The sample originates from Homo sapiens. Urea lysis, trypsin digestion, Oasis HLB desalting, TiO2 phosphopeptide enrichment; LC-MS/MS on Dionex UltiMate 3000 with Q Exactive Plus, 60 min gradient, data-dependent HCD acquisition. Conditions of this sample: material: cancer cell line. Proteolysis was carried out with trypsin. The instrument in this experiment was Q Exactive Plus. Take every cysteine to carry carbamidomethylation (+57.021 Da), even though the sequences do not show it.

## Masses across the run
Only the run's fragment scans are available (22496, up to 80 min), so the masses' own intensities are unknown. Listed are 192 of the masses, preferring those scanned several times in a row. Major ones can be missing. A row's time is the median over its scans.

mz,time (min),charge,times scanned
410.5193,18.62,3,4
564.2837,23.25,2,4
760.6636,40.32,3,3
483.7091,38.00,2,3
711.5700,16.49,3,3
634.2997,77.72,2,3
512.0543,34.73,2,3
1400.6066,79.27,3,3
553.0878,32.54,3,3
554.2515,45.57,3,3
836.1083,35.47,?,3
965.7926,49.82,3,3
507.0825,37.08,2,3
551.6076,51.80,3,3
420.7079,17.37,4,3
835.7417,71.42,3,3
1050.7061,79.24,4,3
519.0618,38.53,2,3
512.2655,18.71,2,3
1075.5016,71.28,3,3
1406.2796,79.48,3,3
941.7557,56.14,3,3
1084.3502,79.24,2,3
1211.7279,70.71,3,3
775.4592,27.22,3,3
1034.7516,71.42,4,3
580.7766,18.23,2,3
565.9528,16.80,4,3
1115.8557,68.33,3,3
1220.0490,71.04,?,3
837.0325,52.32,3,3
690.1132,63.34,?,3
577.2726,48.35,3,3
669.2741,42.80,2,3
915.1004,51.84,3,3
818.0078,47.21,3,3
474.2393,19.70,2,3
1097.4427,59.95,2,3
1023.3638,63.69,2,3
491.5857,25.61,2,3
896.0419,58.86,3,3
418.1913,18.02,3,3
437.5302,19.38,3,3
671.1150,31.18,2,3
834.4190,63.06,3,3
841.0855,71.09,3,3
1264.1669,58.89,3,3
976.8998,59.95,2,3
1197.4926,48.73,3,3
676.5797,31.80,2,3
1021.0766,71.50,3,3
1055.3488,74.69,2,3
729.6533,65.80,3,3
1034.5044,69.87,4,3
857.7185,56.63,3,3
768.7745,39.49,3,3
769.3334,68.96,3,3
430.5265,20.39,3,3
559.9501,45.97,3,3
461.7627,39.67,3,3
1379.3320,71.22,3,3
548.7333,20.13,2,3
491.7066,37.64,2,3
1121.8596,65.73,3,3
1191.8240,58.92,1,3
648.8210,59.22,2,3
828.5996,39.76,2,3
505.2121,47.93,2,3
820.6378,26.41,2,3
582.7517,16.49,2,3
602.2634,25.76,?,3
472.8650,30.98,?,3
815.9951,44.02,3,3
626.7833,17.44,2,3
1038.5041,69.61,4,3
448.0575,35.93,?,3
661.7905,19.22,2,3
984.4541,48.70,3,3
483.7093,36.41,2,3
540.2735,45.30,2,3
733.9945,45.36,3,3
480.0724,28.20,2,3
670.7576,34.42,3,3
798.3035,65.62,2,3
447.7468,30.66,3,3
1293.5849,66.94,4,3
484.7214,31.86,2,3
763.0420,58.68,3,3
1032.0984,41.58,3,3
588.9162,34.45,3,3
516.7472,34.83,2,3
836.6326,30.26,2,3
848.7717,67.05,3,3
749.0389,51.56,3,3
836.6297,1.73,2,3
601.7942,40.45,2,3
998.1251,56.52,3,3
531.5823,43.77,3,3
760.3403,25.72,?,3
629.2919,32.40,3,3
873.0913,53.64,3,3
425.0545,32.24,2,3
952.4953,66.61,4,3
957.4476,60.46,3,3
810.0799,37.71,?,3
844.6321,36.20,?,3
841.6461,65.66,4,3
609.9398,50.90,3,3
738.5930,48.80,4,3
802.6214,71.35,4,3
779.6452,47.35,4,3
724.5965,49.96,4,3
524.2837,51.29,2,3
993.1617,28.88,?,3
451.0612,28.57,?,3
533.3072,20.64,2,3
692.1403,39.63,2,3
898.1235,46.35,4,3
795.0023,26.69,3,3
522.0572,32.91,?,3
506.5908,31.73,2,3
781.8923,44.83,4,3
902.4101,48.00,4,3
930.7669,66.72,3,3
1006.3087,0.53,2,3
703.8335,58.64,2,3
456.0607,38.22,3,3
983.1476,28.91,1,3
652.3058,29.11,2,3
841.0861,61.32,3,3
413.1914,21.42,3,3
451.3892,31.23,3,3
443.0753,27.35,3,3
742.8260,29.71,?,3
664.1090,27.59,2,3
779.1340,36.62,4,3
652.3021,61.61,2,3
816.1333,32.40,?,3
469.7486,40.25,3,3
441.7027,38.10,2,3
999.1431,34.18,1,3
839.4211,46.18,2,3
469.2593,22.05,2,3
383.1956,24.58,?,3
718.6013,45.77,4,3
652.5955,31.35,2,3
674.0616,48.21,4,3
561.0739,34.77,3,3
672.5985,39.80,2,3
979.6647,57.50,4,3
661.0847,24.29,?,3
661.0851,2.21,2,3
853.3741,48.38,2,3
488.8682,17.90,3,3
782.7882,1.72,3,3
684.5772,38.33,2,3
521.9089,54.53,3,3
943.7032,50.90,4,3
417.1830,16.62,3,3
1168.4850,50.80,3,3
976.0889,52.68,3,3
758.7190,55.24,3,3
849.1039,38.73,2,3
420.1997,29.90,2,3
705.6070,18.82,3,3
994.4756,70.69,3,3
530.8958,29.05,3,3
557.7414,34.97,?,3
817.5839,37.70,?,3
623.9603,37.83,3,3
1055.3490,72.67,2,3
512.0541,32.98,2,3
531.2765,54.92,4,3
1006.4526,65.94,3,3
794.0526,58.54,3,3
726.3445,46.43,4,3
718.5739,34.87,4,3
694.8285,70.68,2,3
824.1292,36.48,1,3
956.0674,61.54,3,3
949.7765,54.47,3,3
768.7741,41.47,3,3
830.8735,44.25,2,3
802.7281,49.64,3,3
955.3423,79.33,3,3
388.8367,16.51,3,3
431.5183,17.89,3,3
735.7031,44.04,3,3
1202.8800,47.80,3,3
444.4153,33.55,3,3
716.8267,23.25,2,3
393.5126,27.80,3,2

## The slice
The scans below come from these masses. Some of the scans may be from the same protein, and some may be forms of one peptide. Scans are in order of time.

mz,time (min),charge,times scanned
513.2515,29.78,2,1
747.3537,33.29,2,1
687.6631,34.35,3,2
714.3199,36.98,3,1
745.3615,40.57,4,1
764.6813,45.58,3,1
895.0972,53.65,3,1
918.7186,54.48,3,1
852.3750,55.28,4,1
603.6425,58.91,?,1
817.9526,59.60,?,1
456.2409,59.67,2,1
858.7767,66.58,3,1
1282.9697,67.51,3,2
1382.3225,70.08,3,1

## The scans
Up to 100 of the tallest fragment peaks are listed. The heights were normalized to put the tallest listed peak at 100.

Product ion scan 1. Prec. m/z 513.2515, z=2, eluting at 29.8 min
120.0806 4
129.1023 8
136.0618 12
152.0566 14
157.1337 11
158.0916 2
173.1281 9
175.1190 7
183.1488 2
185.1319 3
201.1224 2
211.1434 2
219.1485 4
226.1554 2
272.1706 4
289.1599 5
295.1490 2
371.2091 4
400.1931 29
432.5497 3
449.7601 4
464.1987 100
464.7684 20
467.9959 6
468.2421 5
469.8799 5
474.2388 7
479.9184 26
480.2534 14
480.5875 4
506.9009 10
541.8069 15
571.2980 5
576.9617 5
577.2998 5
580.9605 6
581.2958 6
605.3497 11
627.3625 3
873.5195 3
Putative peptide: no peptide assigned

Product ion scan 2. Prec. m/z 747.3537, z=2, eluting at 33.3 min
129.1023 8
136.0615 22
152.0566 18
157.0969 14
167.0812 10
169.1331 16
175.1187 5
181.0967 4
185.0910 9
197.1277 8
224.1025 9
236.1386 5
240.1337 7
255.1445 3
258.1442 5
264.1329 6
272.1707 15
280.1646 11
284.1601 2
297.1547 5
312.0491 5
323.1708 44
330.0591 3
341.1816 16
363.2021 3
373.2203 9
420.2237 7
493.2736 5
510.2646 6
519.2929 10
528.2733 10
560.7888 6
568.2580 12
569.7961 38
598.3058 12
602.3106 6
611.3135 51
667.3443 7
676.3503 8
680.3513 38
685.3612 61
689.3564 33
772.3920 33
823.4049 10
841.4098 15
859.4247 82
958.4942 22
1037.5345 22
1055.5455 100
Putative peptide: VGTT[+79.9663]PVSSPSQTPR (99%)
From: Neurobeachin-like protein 2 (NBEAL2, Q6ZNJ1)
Matched peaks: 129.1023: a2 | 157.0969: b2 | 167.0812: int(SP-H2O) | 169.1331: int(PV-CO) | 175.1187: y1 | 185.0910: int(SP) | 197.1277: int(PV) | 240.1337: b3-H2O | 255.1445: y2-NH3 | 258.1442: b3 | 272.1707: y2 | 284.1601: int(PVS) | 341.1816: b4-H3PO4 | 373.2203: y3 | 528.2733: y10²⁺ | 569.7961: y11-H3PO4²⁺ | 667.3443: y6-H2O | 685.3612: y6 | 772.3920: y7 | 841.4098: y8-H2O | 859.4247: y8 | 958.4942: y9 | 1037.5345: y10-H2O | 1055.5455: y10

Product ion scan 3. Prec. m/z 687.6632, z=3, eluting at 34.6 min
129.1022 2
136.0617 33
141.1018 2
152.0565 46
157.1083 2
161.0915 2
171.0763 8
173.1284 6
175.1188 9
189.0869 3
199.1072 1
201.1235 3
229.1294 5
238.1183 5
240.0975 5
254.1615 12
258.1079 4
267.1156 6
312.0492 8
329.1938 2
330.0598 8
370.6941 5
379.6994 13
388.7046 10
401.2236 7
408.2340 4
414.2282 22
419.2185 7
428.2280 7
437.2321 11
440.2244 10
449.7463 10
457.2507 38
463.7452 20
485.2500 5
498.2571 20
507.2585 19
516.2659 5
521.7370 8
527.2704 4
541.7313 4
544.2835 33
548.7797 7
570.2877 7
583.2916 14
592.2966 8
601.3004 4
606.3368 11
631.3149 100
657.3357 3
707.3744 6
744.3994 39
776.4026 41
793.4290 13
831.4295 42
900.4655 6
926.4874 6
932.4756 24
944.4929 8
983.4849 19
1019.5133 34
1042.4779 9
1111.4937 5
Putative peptide: RPPGPTTS[+79.9663]PASTSLSSPGQR (95%)
From: 1-phosphatidylinositol 4,5-bisphosphate phosphodiesterase beta-3 (PLCB3, Q01970)
Matched peaks: 157.1083: y1-H2O | 161.0915: int(ST-CO) | 171.0763: int(ST-H2O) | 173.1284: int(SL-CO) | 175.1188: y1 | 189.0869: int(ST) | 199.1072: int(PT) | 201.1235: int(SL) | 229.1294: y4²⁺ | 254.1615: b2 | 388.7046: b8-H3PO4²⁺ | 408.2340: b4 | 437.2321: b9-H3PO4²⁺ | 440.2244: y4-NH3 | 457.2507: y4 | 516.2659: b11-H3PO4²⁺ | 521.7370: b10²⁺ | 544.2835: y5 | 606.3368: b6 | 631.3149: y6 | 707.3744: b7 | 744.3994: y7 | 776.4026: b8-H3PO4 | 831.4295: y8 | 932.4756: y9 | 944.4929: b10-H3PO4 | 1019.5133: y10 | 1042.4779: b10 | 1111.4937: b11-H2O

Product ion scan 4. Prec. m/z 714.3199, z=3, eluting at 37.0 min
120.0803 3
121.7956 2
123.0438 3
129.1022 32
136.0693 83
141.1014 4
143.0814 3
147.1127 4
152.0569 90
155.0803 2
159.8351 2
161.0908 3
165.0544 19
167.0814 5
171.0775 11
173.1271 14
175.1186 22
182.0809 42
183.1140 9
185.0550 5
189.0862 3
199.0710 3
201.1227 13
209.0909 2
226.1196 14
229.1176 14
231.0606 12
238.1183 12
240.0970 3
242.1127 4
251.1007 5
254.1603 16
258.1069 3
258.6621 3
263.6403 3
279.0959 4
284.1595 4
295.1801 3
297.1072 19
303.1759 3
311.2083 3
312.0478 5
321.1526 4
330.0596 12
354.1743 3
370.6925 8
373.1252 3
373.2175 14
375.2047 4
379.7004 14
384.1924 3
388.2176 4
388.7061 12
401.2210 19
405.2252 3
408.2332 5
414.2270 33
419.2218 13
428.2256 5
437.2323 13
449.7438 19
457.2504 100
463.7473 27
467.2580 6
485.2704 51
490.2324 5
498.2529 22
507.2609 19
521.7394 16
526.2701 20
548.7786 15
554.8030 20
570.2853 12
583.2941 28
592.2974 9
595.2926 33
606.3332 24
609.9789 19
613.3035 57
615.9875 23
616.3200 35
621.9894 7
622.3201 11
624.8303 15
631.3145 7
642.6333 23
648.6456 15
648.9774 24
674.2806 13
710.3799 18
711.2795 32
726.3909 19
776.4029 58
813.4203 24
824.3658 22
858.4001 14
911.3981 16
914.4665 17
Relative to scan 3, the neutral mass is about 79.97 Da heavier. Recurring here: that scan's b2, b4, b6, b10²⁺, y1 and y4. Moved by the same mass: scan 3's y6 to 711.2795, y7 to 824.3658, y8 to 911.3981.
Putative peptide: RPPGPTTS[+79.9663]PASTSLSS[+79.9663]PGQR (75%) or RPPGPTT[+79.9663]SPASTSLSS[+79.9663]PGQR (20%)
These differ only in where the modification sits.
From: 1-phosphatidylinositol 4,5-bisphosphate phosphodiesterase beta-3 (PLCB3, Q01970)
Matched peaks (top candidate): 175.1186: y1 | 254.1603: b2 | 263.6403: y5-H3PO4²⁺ | 303.1759: y2 | 388.7061: b8-H3PO4²⁺ | 408.2332: b4 | 437.2323: b9-H3PO4²⁺ | 457.2504: y4 | 521.7394: b10²⁺ | 526.2701: y5-H3PO4 | 606.3332: b6 | 613.3035: y6-H3PO4 | 711.2795: y6 | 726.3909: y7-H3PO4 | 776.4029: b8-H3PO4 | 813.4203: y8-H3PO4 | 824.3658: y7 | 911.3981: y8 | 914.4665: y9-H3PO4

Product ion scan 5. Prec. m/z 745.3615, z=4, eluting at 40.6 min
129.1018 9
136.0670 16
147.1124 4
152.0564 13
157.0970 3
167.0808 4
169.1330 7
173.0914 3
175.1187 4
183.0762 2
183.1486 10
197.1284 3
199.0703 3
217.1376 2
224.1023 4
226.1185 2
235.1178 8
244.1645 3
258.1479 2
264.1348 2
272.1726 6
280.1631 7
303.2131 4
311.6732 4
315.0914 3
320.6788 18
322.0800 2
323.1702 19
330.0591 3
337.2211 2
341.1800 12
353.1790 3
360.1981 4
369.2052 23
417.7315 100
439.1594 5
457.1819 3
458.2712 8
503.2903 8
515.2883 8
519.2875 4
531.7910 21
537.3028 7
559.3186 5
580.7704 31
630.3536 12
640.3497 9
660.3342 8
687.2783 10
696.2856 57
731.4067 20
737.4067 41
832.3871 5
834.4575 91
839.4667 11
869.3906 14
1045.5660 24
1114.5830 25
Relative to scan 2, this peptide measures about 1484.72 Da heavier. Shared peaks include that scan's b2, b3 and y1.
Putative peptide: VGTT[+79.9663]PVSS[+79.9663]PSQTPRPQPGPIPPHTQVR (60%) or VGTT[+79.9663]PVS[+79.9663]SPSQTPRPQPGPIPPHTQVR (15%) or VGT[+79.9663]TPVSS[+79.9663]PSQTPRPQPGPIPPHTQVR (10%)
These differ only in where the modification sits.
From: Neurobeachin-like protein 2 (NBEAL2, Q6ZNJ1)
Matched peaks (top candidate): 129.1018: a2 | 157.0970: b2 | 169.1330: int(PV-CO) | 175.1187: y1 | 197.1284: int(PV) | 226.1185: int(PQ) | 235.1178: int(PH) | 258.1479: b3 | 311.6732: y5-H2O²⁺ | 320.6788: y5²⁺ | 323.1702: int(PQP) | 341.1800: b4-H3PO4 | 360.1981: y6-H2O²⁺ | 369.2052: y6²⁺ | 417.7315: y7²⁺ | 439.1594: b4 | 503.2903: y4 | 537.3028: b6-H3PO4 | 640.3497: y5 | 737.4067: y6 | 834.4575: y7 | 1045.5660: y19²⁺

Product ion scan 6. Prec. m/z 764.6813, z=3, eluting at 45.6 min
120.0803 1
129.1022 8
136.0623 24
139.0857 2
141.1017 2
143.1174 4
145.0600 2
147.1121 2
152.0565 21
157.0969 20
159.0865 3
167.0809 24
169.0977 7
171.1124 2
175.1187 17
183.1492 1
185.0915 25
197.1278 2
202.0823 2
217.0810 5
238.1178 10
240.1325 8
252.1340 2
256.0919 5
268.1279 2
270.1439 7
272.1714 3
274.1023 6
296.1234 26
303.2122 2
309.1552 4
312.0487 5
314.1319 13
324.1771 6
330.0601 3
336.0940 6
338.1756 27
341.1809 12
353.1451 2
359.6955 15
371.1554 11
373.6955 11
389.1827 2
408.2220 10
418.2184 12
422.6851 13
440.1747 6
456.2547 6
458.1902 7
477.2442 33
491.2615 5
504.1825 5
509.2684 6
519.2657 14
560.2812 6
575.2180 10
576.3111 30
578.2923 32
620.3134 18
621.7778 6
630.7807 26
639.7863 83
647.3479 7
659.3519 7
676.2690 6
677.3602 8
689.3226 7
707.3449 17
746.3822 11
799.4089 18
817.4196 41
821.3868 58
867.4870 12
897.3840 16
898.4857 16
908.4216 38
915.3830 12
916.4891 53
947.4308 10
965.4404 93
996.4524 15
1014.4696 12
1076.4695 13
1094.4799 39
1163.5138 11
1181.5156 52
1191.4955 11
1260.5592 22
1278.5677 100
Putative peptide: TPAAPAS[+79.9663]PAAVPSEGSGGSTTGWR (98%)
From: Major centromere autoantigen B (CENPB, P07199)
Matched peaks: 141.1017: int(PA-CO) | 145.0600: int(GS) | 157.0969: int(PS-CO) | 167.0809: int(PS-H2O) | 169.0977: int(PA) | 171.1124: a2 | 175.1187: y1 | 185.0915: int(PS) | 197.1278: int(VP) | 202.0823: int(GSG) | 217.0810: int(SE) | 240.1325: int(PAA) | 252.1340: b3-H2O | 256.0919: int(SEG-H2O) | 270.1439: b3 | 274.1023: int(SEG) | 296.1234: int(PSE-H2O) | 314.1319: int(PSE) | 336.0940: int(PAS[+79.9663]) | 341.1809: b4 | 371.1554: int(PSEG) | 408.2220: int(PAAPA) | 418.2184: y3 | 458.1902: int(PSEGS) | 491.2615: b6-H2O | 504.1825: int(PAS[+79.9663]PA) | 509.2684: b6 | 519.2657: y4 | 575.2180: int(PAAPAS[+79.9663]) | 578.2923: b7-H3PO4 | 620.3134: y5 | 630.7807: y13-H2O²⁺ | 639.7863: y13²⁺ | 676.2690: b7 | 689.3226: y14²⁺ | 707.3449: y6 | 746.3822: b9-H3PO4 | 817.4196: b10-H3PO4 | 821.3868: y8 | 897.3840: b10-H2O | 908.4216: y9 | 916.4891: b11-H3PO4 | 947.4308: y10-H2O | 965.4404: y10 | 996.4524: b11-H2O | 1014.4696: b11 | 1076.4695: y11-H2O | 1094.4799: y11 | 1163.5138: y12-H2O | 1181.5156: y12 | 1260.5592: y13-H2O | 1278.5677: y13

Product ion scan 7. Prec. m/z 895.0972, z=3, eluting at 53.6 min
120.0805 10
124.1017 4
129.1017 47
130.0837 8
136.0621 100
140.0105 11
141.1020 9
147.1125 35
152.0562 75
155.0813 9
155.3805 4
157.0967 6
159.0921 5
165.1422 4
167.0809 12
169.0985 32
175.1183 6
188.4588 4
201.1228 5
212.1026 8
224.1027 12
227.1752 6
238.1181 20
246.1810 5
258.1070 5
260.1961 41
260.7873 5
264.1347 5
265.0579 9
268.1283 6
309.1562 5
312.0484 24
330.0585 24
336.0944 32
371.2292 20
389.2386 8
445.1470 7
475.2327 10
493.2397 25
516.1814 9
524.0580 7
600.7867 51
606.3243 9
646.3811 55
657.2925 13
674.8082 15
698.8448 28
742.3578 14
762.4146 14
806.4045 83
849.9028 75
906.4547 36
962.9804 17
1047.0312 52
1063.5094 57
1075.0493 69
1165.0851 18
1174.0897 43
Putative peptide: APS[+79.9663]PTGPALISGASPVHCAADGTVELK (99%)
From: Putative Polycomb group protein ASXL2 (ASXL2, Q76L83)
Matched peaks: 129.1017: y1-H2O | 130.0837: y1-NH3 | 141.1020: a2 | 147.1125: y1 | 155.0813: int(GP) | 169.0985: b2 | 201.1228: int(IS) | 227.1752: int(LI) | 238.1181: b3-H3PO4 | 258.1070: int(AAD) | 260.1961: y2 | 265.0579: int(PS[+79.9663]) | 336.0944: b3 | 371.2292: y3-H2O | 389.2386: y3 | 493.2397: b6-H3PO4 | 516.1814: b5-H2O | 600.7867: y11²⁺ | 646.3811: y6 | 698.8448: y13²⁺ | 742.3578: y14²⁺ | 806.4045: y16²⁺ | 849.9028: y17²⁺ | 906.4547: y18²⁺ | 962.9804: y19²⁺ | 1047.0312: y21²⁺ | 1063.5094: y10

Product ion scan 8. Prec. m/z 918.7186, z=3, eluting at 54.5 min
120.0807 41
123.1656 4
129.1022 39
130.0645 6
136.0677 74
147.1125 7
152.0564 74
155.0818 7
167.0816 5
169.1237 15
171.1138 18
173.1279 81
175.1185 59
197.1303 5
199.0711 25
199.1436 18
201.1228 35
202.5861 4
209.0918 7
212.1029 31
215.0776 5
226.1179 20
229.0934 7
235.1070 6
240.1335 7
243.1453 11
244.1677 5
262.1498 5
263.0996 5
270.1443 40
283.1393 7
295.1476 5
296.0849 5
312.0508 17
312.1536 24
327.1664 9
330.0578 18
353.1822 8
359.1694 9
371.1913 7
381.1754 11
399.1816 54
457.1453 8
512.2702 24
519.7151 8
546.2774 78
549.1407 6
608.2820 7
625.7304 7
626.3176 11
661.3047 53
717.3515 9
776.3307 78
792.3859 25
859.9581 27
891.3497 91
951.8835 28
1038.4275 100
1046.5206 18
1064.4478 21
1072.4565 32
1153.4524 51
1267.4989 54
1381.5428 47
Putative peptide: SLS[+79.9663]EINKPNFYNNDFDDDFSHR (95%)
From: Deoxynucleotidyltransferase terminal-interacting protein 2 (DNTTIP2, Q5QJE6)
Matched peaks: 120.0807: F immonium | 173.1279: a2 | 175.1185: y1 | 201.1228: b2 | 212.1029: int(PN) | 229.0934: int(NN) | 235.1070: int(FS) | 243.1453: int(NK) | 263.0996: int(DF) | 270.1443: b3-H3PO4 | 295.1476: y2-NH3 | 359.1694: int(PNF) | 512.2702: b5-H3PO4 | 519.7151: y8²⁺ | 546.2774: y4 | 626.3176: b6-H3PO4 | 661.3047: y5 | 776.3307: y6 | 891.3497: y7 | 951.8835: y15²⁺ | 1038.4275: y8 | 1064.4478: y17-NH3²⁺ | 1153.4524: y9 | 1267.4989: y10 | 1381.5428: y11

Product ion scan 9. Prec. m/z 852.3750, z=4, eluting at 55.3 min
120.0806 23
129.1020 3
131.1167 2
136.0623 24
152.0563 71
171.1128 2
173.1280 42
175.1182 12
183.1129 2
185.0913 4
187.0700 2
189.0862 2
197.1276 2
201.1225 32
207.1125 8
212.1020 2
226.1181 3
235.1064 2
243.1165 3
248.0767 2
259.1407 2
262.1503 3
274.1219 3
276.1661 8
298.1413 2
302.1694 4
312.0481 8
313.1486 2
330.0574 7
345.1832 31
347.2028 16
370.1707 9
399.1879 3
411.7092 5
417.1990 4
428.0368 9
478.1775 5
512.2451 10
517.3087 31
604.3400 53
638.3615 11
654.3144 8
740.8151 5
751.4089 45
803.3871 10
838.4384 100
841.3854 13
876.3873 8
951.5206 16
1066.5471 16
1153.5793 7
Putative peptide: SLTDPS[+79.9663]QESHTEAISDAETSSSDISFSGIATR (25%) or SLTDPSQES[+79.9663]HTEAISDAETSSSDISFSGIATR (25%) or SLTDPSQESHTEAIS[+79.9663]DAETSSSDISFSGIATR (20%) or SLTDPSQESHT[+79.9663]EAISDAETSSSDISFSGIATR (15%)
These differ only in where the modification sits.
From: Deoxynucleotidyltransferase terminal-interacting protein 2 (DNTTIP2, Q5QJE6)
Matched peaks (top candidate): 120.0806: F immonium | 171.1128: int(GI) | 173.1280: a2 | 175.1182: y1 | 183.1129: b2-H2O | 187.0700: int(DA) | 189.0862: int(TS) | 201.1225: b2 | 207.1125: int(SF-CO) | 235.1064: int(SF) | 259.1407: y2-NH3 | 276.1661: y2 | 302.1694: b3 | 347.2028: y3 | 399.1879: b4-H2O | 417.1990: b4 | 517.3087: y5 | 604.3400: y6 | 751.4089: y7 | 838.4384: y8 | 876.3873: b17-H3PO4²⁺ | 951.5206: y9 | 1066.5471: y10 | 1153.5793: y11

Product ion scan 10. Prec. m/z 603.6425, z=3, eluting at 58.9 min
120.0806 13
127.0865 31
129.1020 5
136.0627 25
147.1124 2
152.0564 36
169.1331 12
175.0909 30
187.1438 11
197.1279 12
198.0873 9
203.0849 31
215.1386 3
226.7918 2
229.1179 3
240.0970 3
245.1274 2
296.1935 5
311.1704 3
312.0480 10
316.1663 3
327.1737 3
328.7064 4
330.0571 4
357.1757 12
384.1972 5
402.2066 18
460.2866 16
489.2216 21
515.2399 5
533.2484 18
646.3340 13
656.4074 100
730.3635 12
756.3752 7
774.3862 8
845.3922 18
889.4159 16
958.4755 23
Putative peptide: TLSADAS[+79.9663]VNTLPVVVSR (30%) or TLSADASVNT[+79.9663]LPVVVSR (20%) or TLS[+79.9663]ADASVNTLPVVVSR (10%)
These differ only in where the modification sits.
From: La-related protein 4B (LARP4B, Q92615), if the peptide is right
Matched peaks (top candidate): 187.1438: a2 | 197.1279: b2-H2O | 215.1386: b2 | 245.1274: y2-NH3 | 328.7064: y6²⁺ | 460.2866: y4 | 656.4074: y6

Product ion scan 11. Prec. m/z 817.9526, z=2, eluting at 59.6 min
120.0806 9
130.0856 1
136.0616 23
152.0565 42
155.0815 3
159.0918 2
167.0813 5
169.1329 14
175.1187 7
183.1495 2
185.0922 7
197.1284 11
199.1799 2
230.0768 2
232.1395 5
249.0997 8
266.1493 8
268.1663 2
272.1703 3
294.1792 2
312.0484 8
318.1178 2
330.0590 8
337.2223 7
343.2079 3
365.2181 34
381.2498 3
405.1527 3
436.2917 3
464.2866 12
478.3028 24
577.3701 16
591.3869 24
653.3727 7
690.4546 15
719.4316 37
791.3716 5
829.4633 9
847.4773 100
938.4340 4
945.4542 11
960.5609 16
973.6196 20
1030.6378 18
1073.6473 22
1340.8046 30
Putative peptide: VPPAVIIPPAAPLS[+79.9663]GR (99%)
From: Serine/threonine-protein kinase WNK1 (WNK1, Q9H4A3)
Matched peaks: 169.1329: a2 | 175.1187: y1 | 197.1284: b2 | 232.1395: y2 | 266.1493: int(PPA) | 268.1663: int(PAV) | 294.1792: b3 | 337.2223: a4 | 365.2181: b4 | 381.2498: int(PAVI) | 436.2917: a5 | 464.2866: b5 | 478.3028: int(PPAVI) | 577.3701: b6 | 591.3869: int(PPAVII) | 653.3727: y7-H3PO4 | 690.4546: b7 | 719.4316: y15-H3PO4²⁺ | 847.4773: y9-H3PO4 | 945.4542: y9 | 960.5609: y10-H3PO4 | 1073.6473: y11-H3PO4 | 1340.8046: y14-H3PO4

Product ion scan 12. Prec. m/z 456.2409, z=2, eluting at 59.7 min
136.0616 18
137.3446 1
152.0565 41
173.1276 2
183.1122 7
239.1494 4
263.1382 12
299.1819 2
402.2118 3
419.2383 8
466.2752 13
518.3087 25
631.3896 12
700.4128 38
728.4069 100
Putative peptide: IS[+79.9663]IVRPF (99%)
From: Transforming acidic coiled-coil-containing protein 1 (TACC1, O75410)
Matched peaks: 183.1122: b2-H3PO4 | 263.1382: y2 | 402.2118: y3-NH3 | 419.2383: y3 | 518.3087: y4 | 631.3896: y5 | 700.4128: y6-H3PO4

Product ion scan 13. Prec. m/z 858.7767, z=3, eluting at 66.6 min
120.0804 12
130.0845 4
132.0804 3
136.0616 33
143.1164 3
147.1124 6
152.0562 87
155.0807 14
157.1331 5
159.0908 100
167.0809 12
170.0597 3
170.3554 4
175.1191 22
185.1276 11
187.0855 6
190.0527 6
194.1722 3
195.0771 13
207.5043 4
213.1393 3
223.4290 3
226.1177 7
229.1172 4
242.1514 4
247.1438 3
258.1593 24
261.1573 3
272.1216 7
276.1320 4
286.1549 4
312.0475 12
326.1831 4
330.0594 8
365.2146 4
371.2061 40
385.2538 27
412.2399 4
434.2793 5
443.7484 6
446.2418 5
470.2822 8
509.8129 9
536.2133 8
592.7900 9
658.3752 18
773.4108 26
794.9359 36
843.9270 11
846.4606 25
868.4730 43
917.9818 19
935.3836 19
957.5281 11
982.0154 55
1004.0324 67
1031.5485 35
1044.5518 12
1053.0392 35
Putative peptide: LAWVGDVFTATPAEPRPLTS[+79.9663]PLR (75%) or LAWVGDVFTATPAEPRPLT[+79.9663]SPLR (10%)
These differ only in where the modification sits.
From: Protein PRRC2A (PRRC2A, P48634)
Matched peaks (top candidate): 120.0804: F immonium | 157.1331: a2 | 159.0908: W immonium | 175.1191: y1 | 185.1276: b2 | 247.1438: int(VF) | 258.1593: int(WV-CO) | 272.1216: int(VGD) | 286.1549: int(WV) | 371.2061: b3 | 385.2538: y3 | 509.8129: y9-H3PO4²⁺ | 658.3752: y12-H3PO4²⁺ | 794.9359: y15-H3PO4²⁺ | 843.9270: y15²⁺ | 868.4730: y16-H3PO4²⁺ | 1004.0324: y19-H3PO4²⁺

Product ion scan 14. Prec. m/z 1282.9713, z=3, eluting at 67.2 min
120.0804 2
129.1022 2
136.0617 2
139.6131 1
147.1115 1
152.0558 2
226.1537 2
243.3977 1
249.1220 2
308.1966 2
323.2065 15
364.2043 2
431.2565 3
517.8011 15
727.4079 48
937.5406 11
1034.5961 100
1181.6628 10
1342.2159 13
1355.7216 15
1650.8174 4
Putative peptide: FTSSQTQSPTPPKPPS[+79.9663]PSFELGLSSFPPLPGAAGNLK (30%) or FTSSQTQS[+79.9663]PTPPKPPSPSFELGLSSFPPLPGAAGNLK (25%) or FTSSQTQSPT[+79.9663]PPKPPSPSFELGLSSFPPLPGAAGNLK (15%) or FTSS[+79.9663]QTQSPTPPKPPSPSFELGLSSFPPLPGAAGNLK (5%)
These differ only in where the modification sits.
From: La-related protein 4B (LARP4B, Q92615), if the peptide is right
Matched peaks (top candidate): 120.0804: F immonium | 129.1022: y1-H2O | 147.1115: y1 | 226.1537: int(PK) | 249.1220: b2 | 308.1966: int(PPL) | 323.2065: int(PPK) | 364.2043: y8²⁺ | 431.2565: y4 | 517.8011: y11²⁺ | 727.4079: y8 | 937.5406: y10 | 1034.5961: y11 | 1181.6628: y12 | 1355.7216: y14 | 1650.8174: b16-H3PO4

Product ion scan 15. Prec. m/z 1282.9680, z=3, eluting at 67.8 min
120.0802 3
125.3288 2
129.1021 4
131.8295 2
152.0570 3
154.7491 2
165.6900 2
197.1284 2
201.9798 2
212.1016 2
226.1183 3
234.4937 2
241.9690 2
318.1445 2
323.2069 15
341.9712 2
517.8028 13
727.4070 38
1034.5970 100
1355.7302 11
Putative peptide: FTSSQTQSPTPPKPPS[+79.9663]PSFELGLSSFPPLPGAAGNLK (15%) or FTSSQTQS[+79.9663]PTPPKPPSPSFELGLSSFPPLPGAAGNLK (15%) or FTSSQTQSPT[+79.9663]PPKPPSPSFELGLSSFPPLPGAAGNLK (10%) or FTS[+79.9663]SQTQSPTPPKPPSPSFELGLSSFPPLPGAAGNLK (5%)
These differ only in where the modification sits.
From: La-related protein 4B (LARP4B, Q92615), if the peptide is right
Matched peaks (top candidate): 120.0802: F immonium | 129.1021: y1-H2O | 226.1183: int(PGA) | 318.1445: b3-H2O | 323.2069: int(PPK) | 517.8028: y11²⁺ | 727.4070: y8 | 1034.5970: y11 | 1355.7302: y14

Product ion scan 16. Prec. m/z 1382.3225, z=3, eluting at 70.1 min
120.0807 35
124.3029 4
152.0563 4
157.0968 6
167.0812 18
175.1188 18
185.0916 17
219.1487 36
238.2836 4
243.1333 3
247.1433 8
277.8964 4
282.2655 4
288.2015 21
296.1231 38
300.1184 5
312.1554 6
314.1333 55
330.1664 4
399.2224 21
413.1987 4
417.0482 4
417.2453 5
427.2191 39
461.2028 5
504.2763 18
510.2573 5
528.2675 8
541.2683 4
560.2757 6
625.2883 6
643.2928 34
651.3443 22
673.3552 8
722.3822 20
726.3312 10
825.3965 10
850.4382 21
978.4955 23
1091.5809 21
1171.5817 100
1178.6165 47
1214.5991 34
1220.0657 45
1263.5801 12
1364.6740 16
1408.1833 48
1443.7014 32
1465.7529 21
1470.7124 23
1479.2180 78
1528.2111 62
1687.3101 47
Putative peptide: VFPSEITDTVAASTAQSPGMNLSHS[+79.9663]ASSLSLQQAFSELR (40%) or VFPSEITDTVAASTAQSPGMNLS[+79.9663]HSASSLSLQQAFSELR (35%) or VFPSEITDTVAASTAQSPGMNLSHSAS[+79.9663]SLSLQQAFSELR (5%)
These differ only in where the modification sits.
From: Serine/threonine-protein kinase WNK1 (WNK1, Q9H4A3), if the peptide is right
Matched peaks (top candidate): 120.0807: F immonium | 175.1188: y1 | 219.1487: a2 | 247.1433: b2 | 288.2015: y2 | 296.1231: int(PSE-H2O) | 312.1554: int(SEI-H2O) | 314.1333: int(PSE) | 330.1664: int(SEI) | 417.2453: y3 | 427.2191: int(PSEI) | 461.2028: int(FPSE) | 504.2763: y4 | 528.2675: int(PSEIT) | 560.2757: b5 | 643.2928: int(PSEITD) | 651.3443: y5 | 673.3552: b6 | 722.3822: y6 | 850.4382: y7 | 978.4955: y8 | 1091.5809: y9 | 1171.5817: y22-H3PO4²⁺ | 1178.6165: y10 | 1465.7529: y13

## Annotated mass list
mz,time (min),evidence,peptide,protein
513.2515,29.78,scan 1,no label,-
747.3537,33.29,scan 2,VGTT[+79.9663]PVSSPSQTPR,NBEAL2
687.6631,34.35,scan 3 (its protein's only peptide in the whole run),RPPGPTTS[+79.9663]PASTSLSSPGQR,PLCB3 (rests on one peptide)
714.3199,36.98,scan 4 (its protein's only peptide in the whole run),RPPGPTTS[+79.9663]PASTSLSS[+79.9663]PGQR (site uncertain),PLCB3 (rests on one peptide)
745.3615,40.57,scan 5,VGTT[+79.9663]PVSS[+79.9663]PSQTPRPQPGPIPPHTQVR (site uncertain),NBEAL2
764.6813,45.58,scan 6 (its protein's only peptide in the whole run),TPAAPAS[+79.9663]PAAVPSEGSGGSTTGWR,CENPB (rests on one peptide)
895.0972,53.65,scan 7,APS[+79.9663]PTGPALISGASPVHCAADGTVELK,ASXL2
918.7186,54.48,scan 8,SLS[+79.9663]EINKPNFYNNDFDDDFSHR,DNTTIP2
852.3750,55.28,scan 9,SLTDPS[+79.9663]QESHTEAISDAETSSSDISFSGIATR (site uncertain),DNTTIP2
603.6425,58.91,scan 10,TLSADAS[+79.9663]VNTLPVVVSR (only a guess),"LARP4B, if the peptide is right"
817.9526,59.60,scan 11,VPPAVIIPPAAPLS[+79.9663]GR,WNK1
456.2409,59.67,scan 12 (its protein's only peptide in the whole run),IS[+79.9663]IVRPF,TACC1 (rests on one peptide)
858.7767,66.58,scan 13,LAWVGDVFTATPAEPRPLTS[+79.9663]PLR (site uncertain),PRRC2A
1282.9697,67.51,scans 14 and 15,FTSSQTQSPTPPKPPS[+79.9663]PSFELGLSSFPPLPGAAGNLK (only a guess),"LARP4B, if the peptide is right"
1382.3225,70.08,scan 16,VFPSEITDTVAASTAQSPGMNLSHS[+79.9663]ASSLSLQQAFSELR (only a guess),"WNK1, if the peptide is right"

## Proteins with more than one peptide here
- Scans 2 and 5: 2 peptides of Neurobeachin-like protein 2 (NBEAL2, Q6ZNJ1). These scans cover residues 2006-2032 of its 2754 residues.
- Scans 8 and 9: 2 peptides of Deoxynucleotidyltransferase terminal-interacting protein 2 (DNTTIP2, Q5QJE6). These scans cover residues 170-201 and 251-272 of its 756 residues.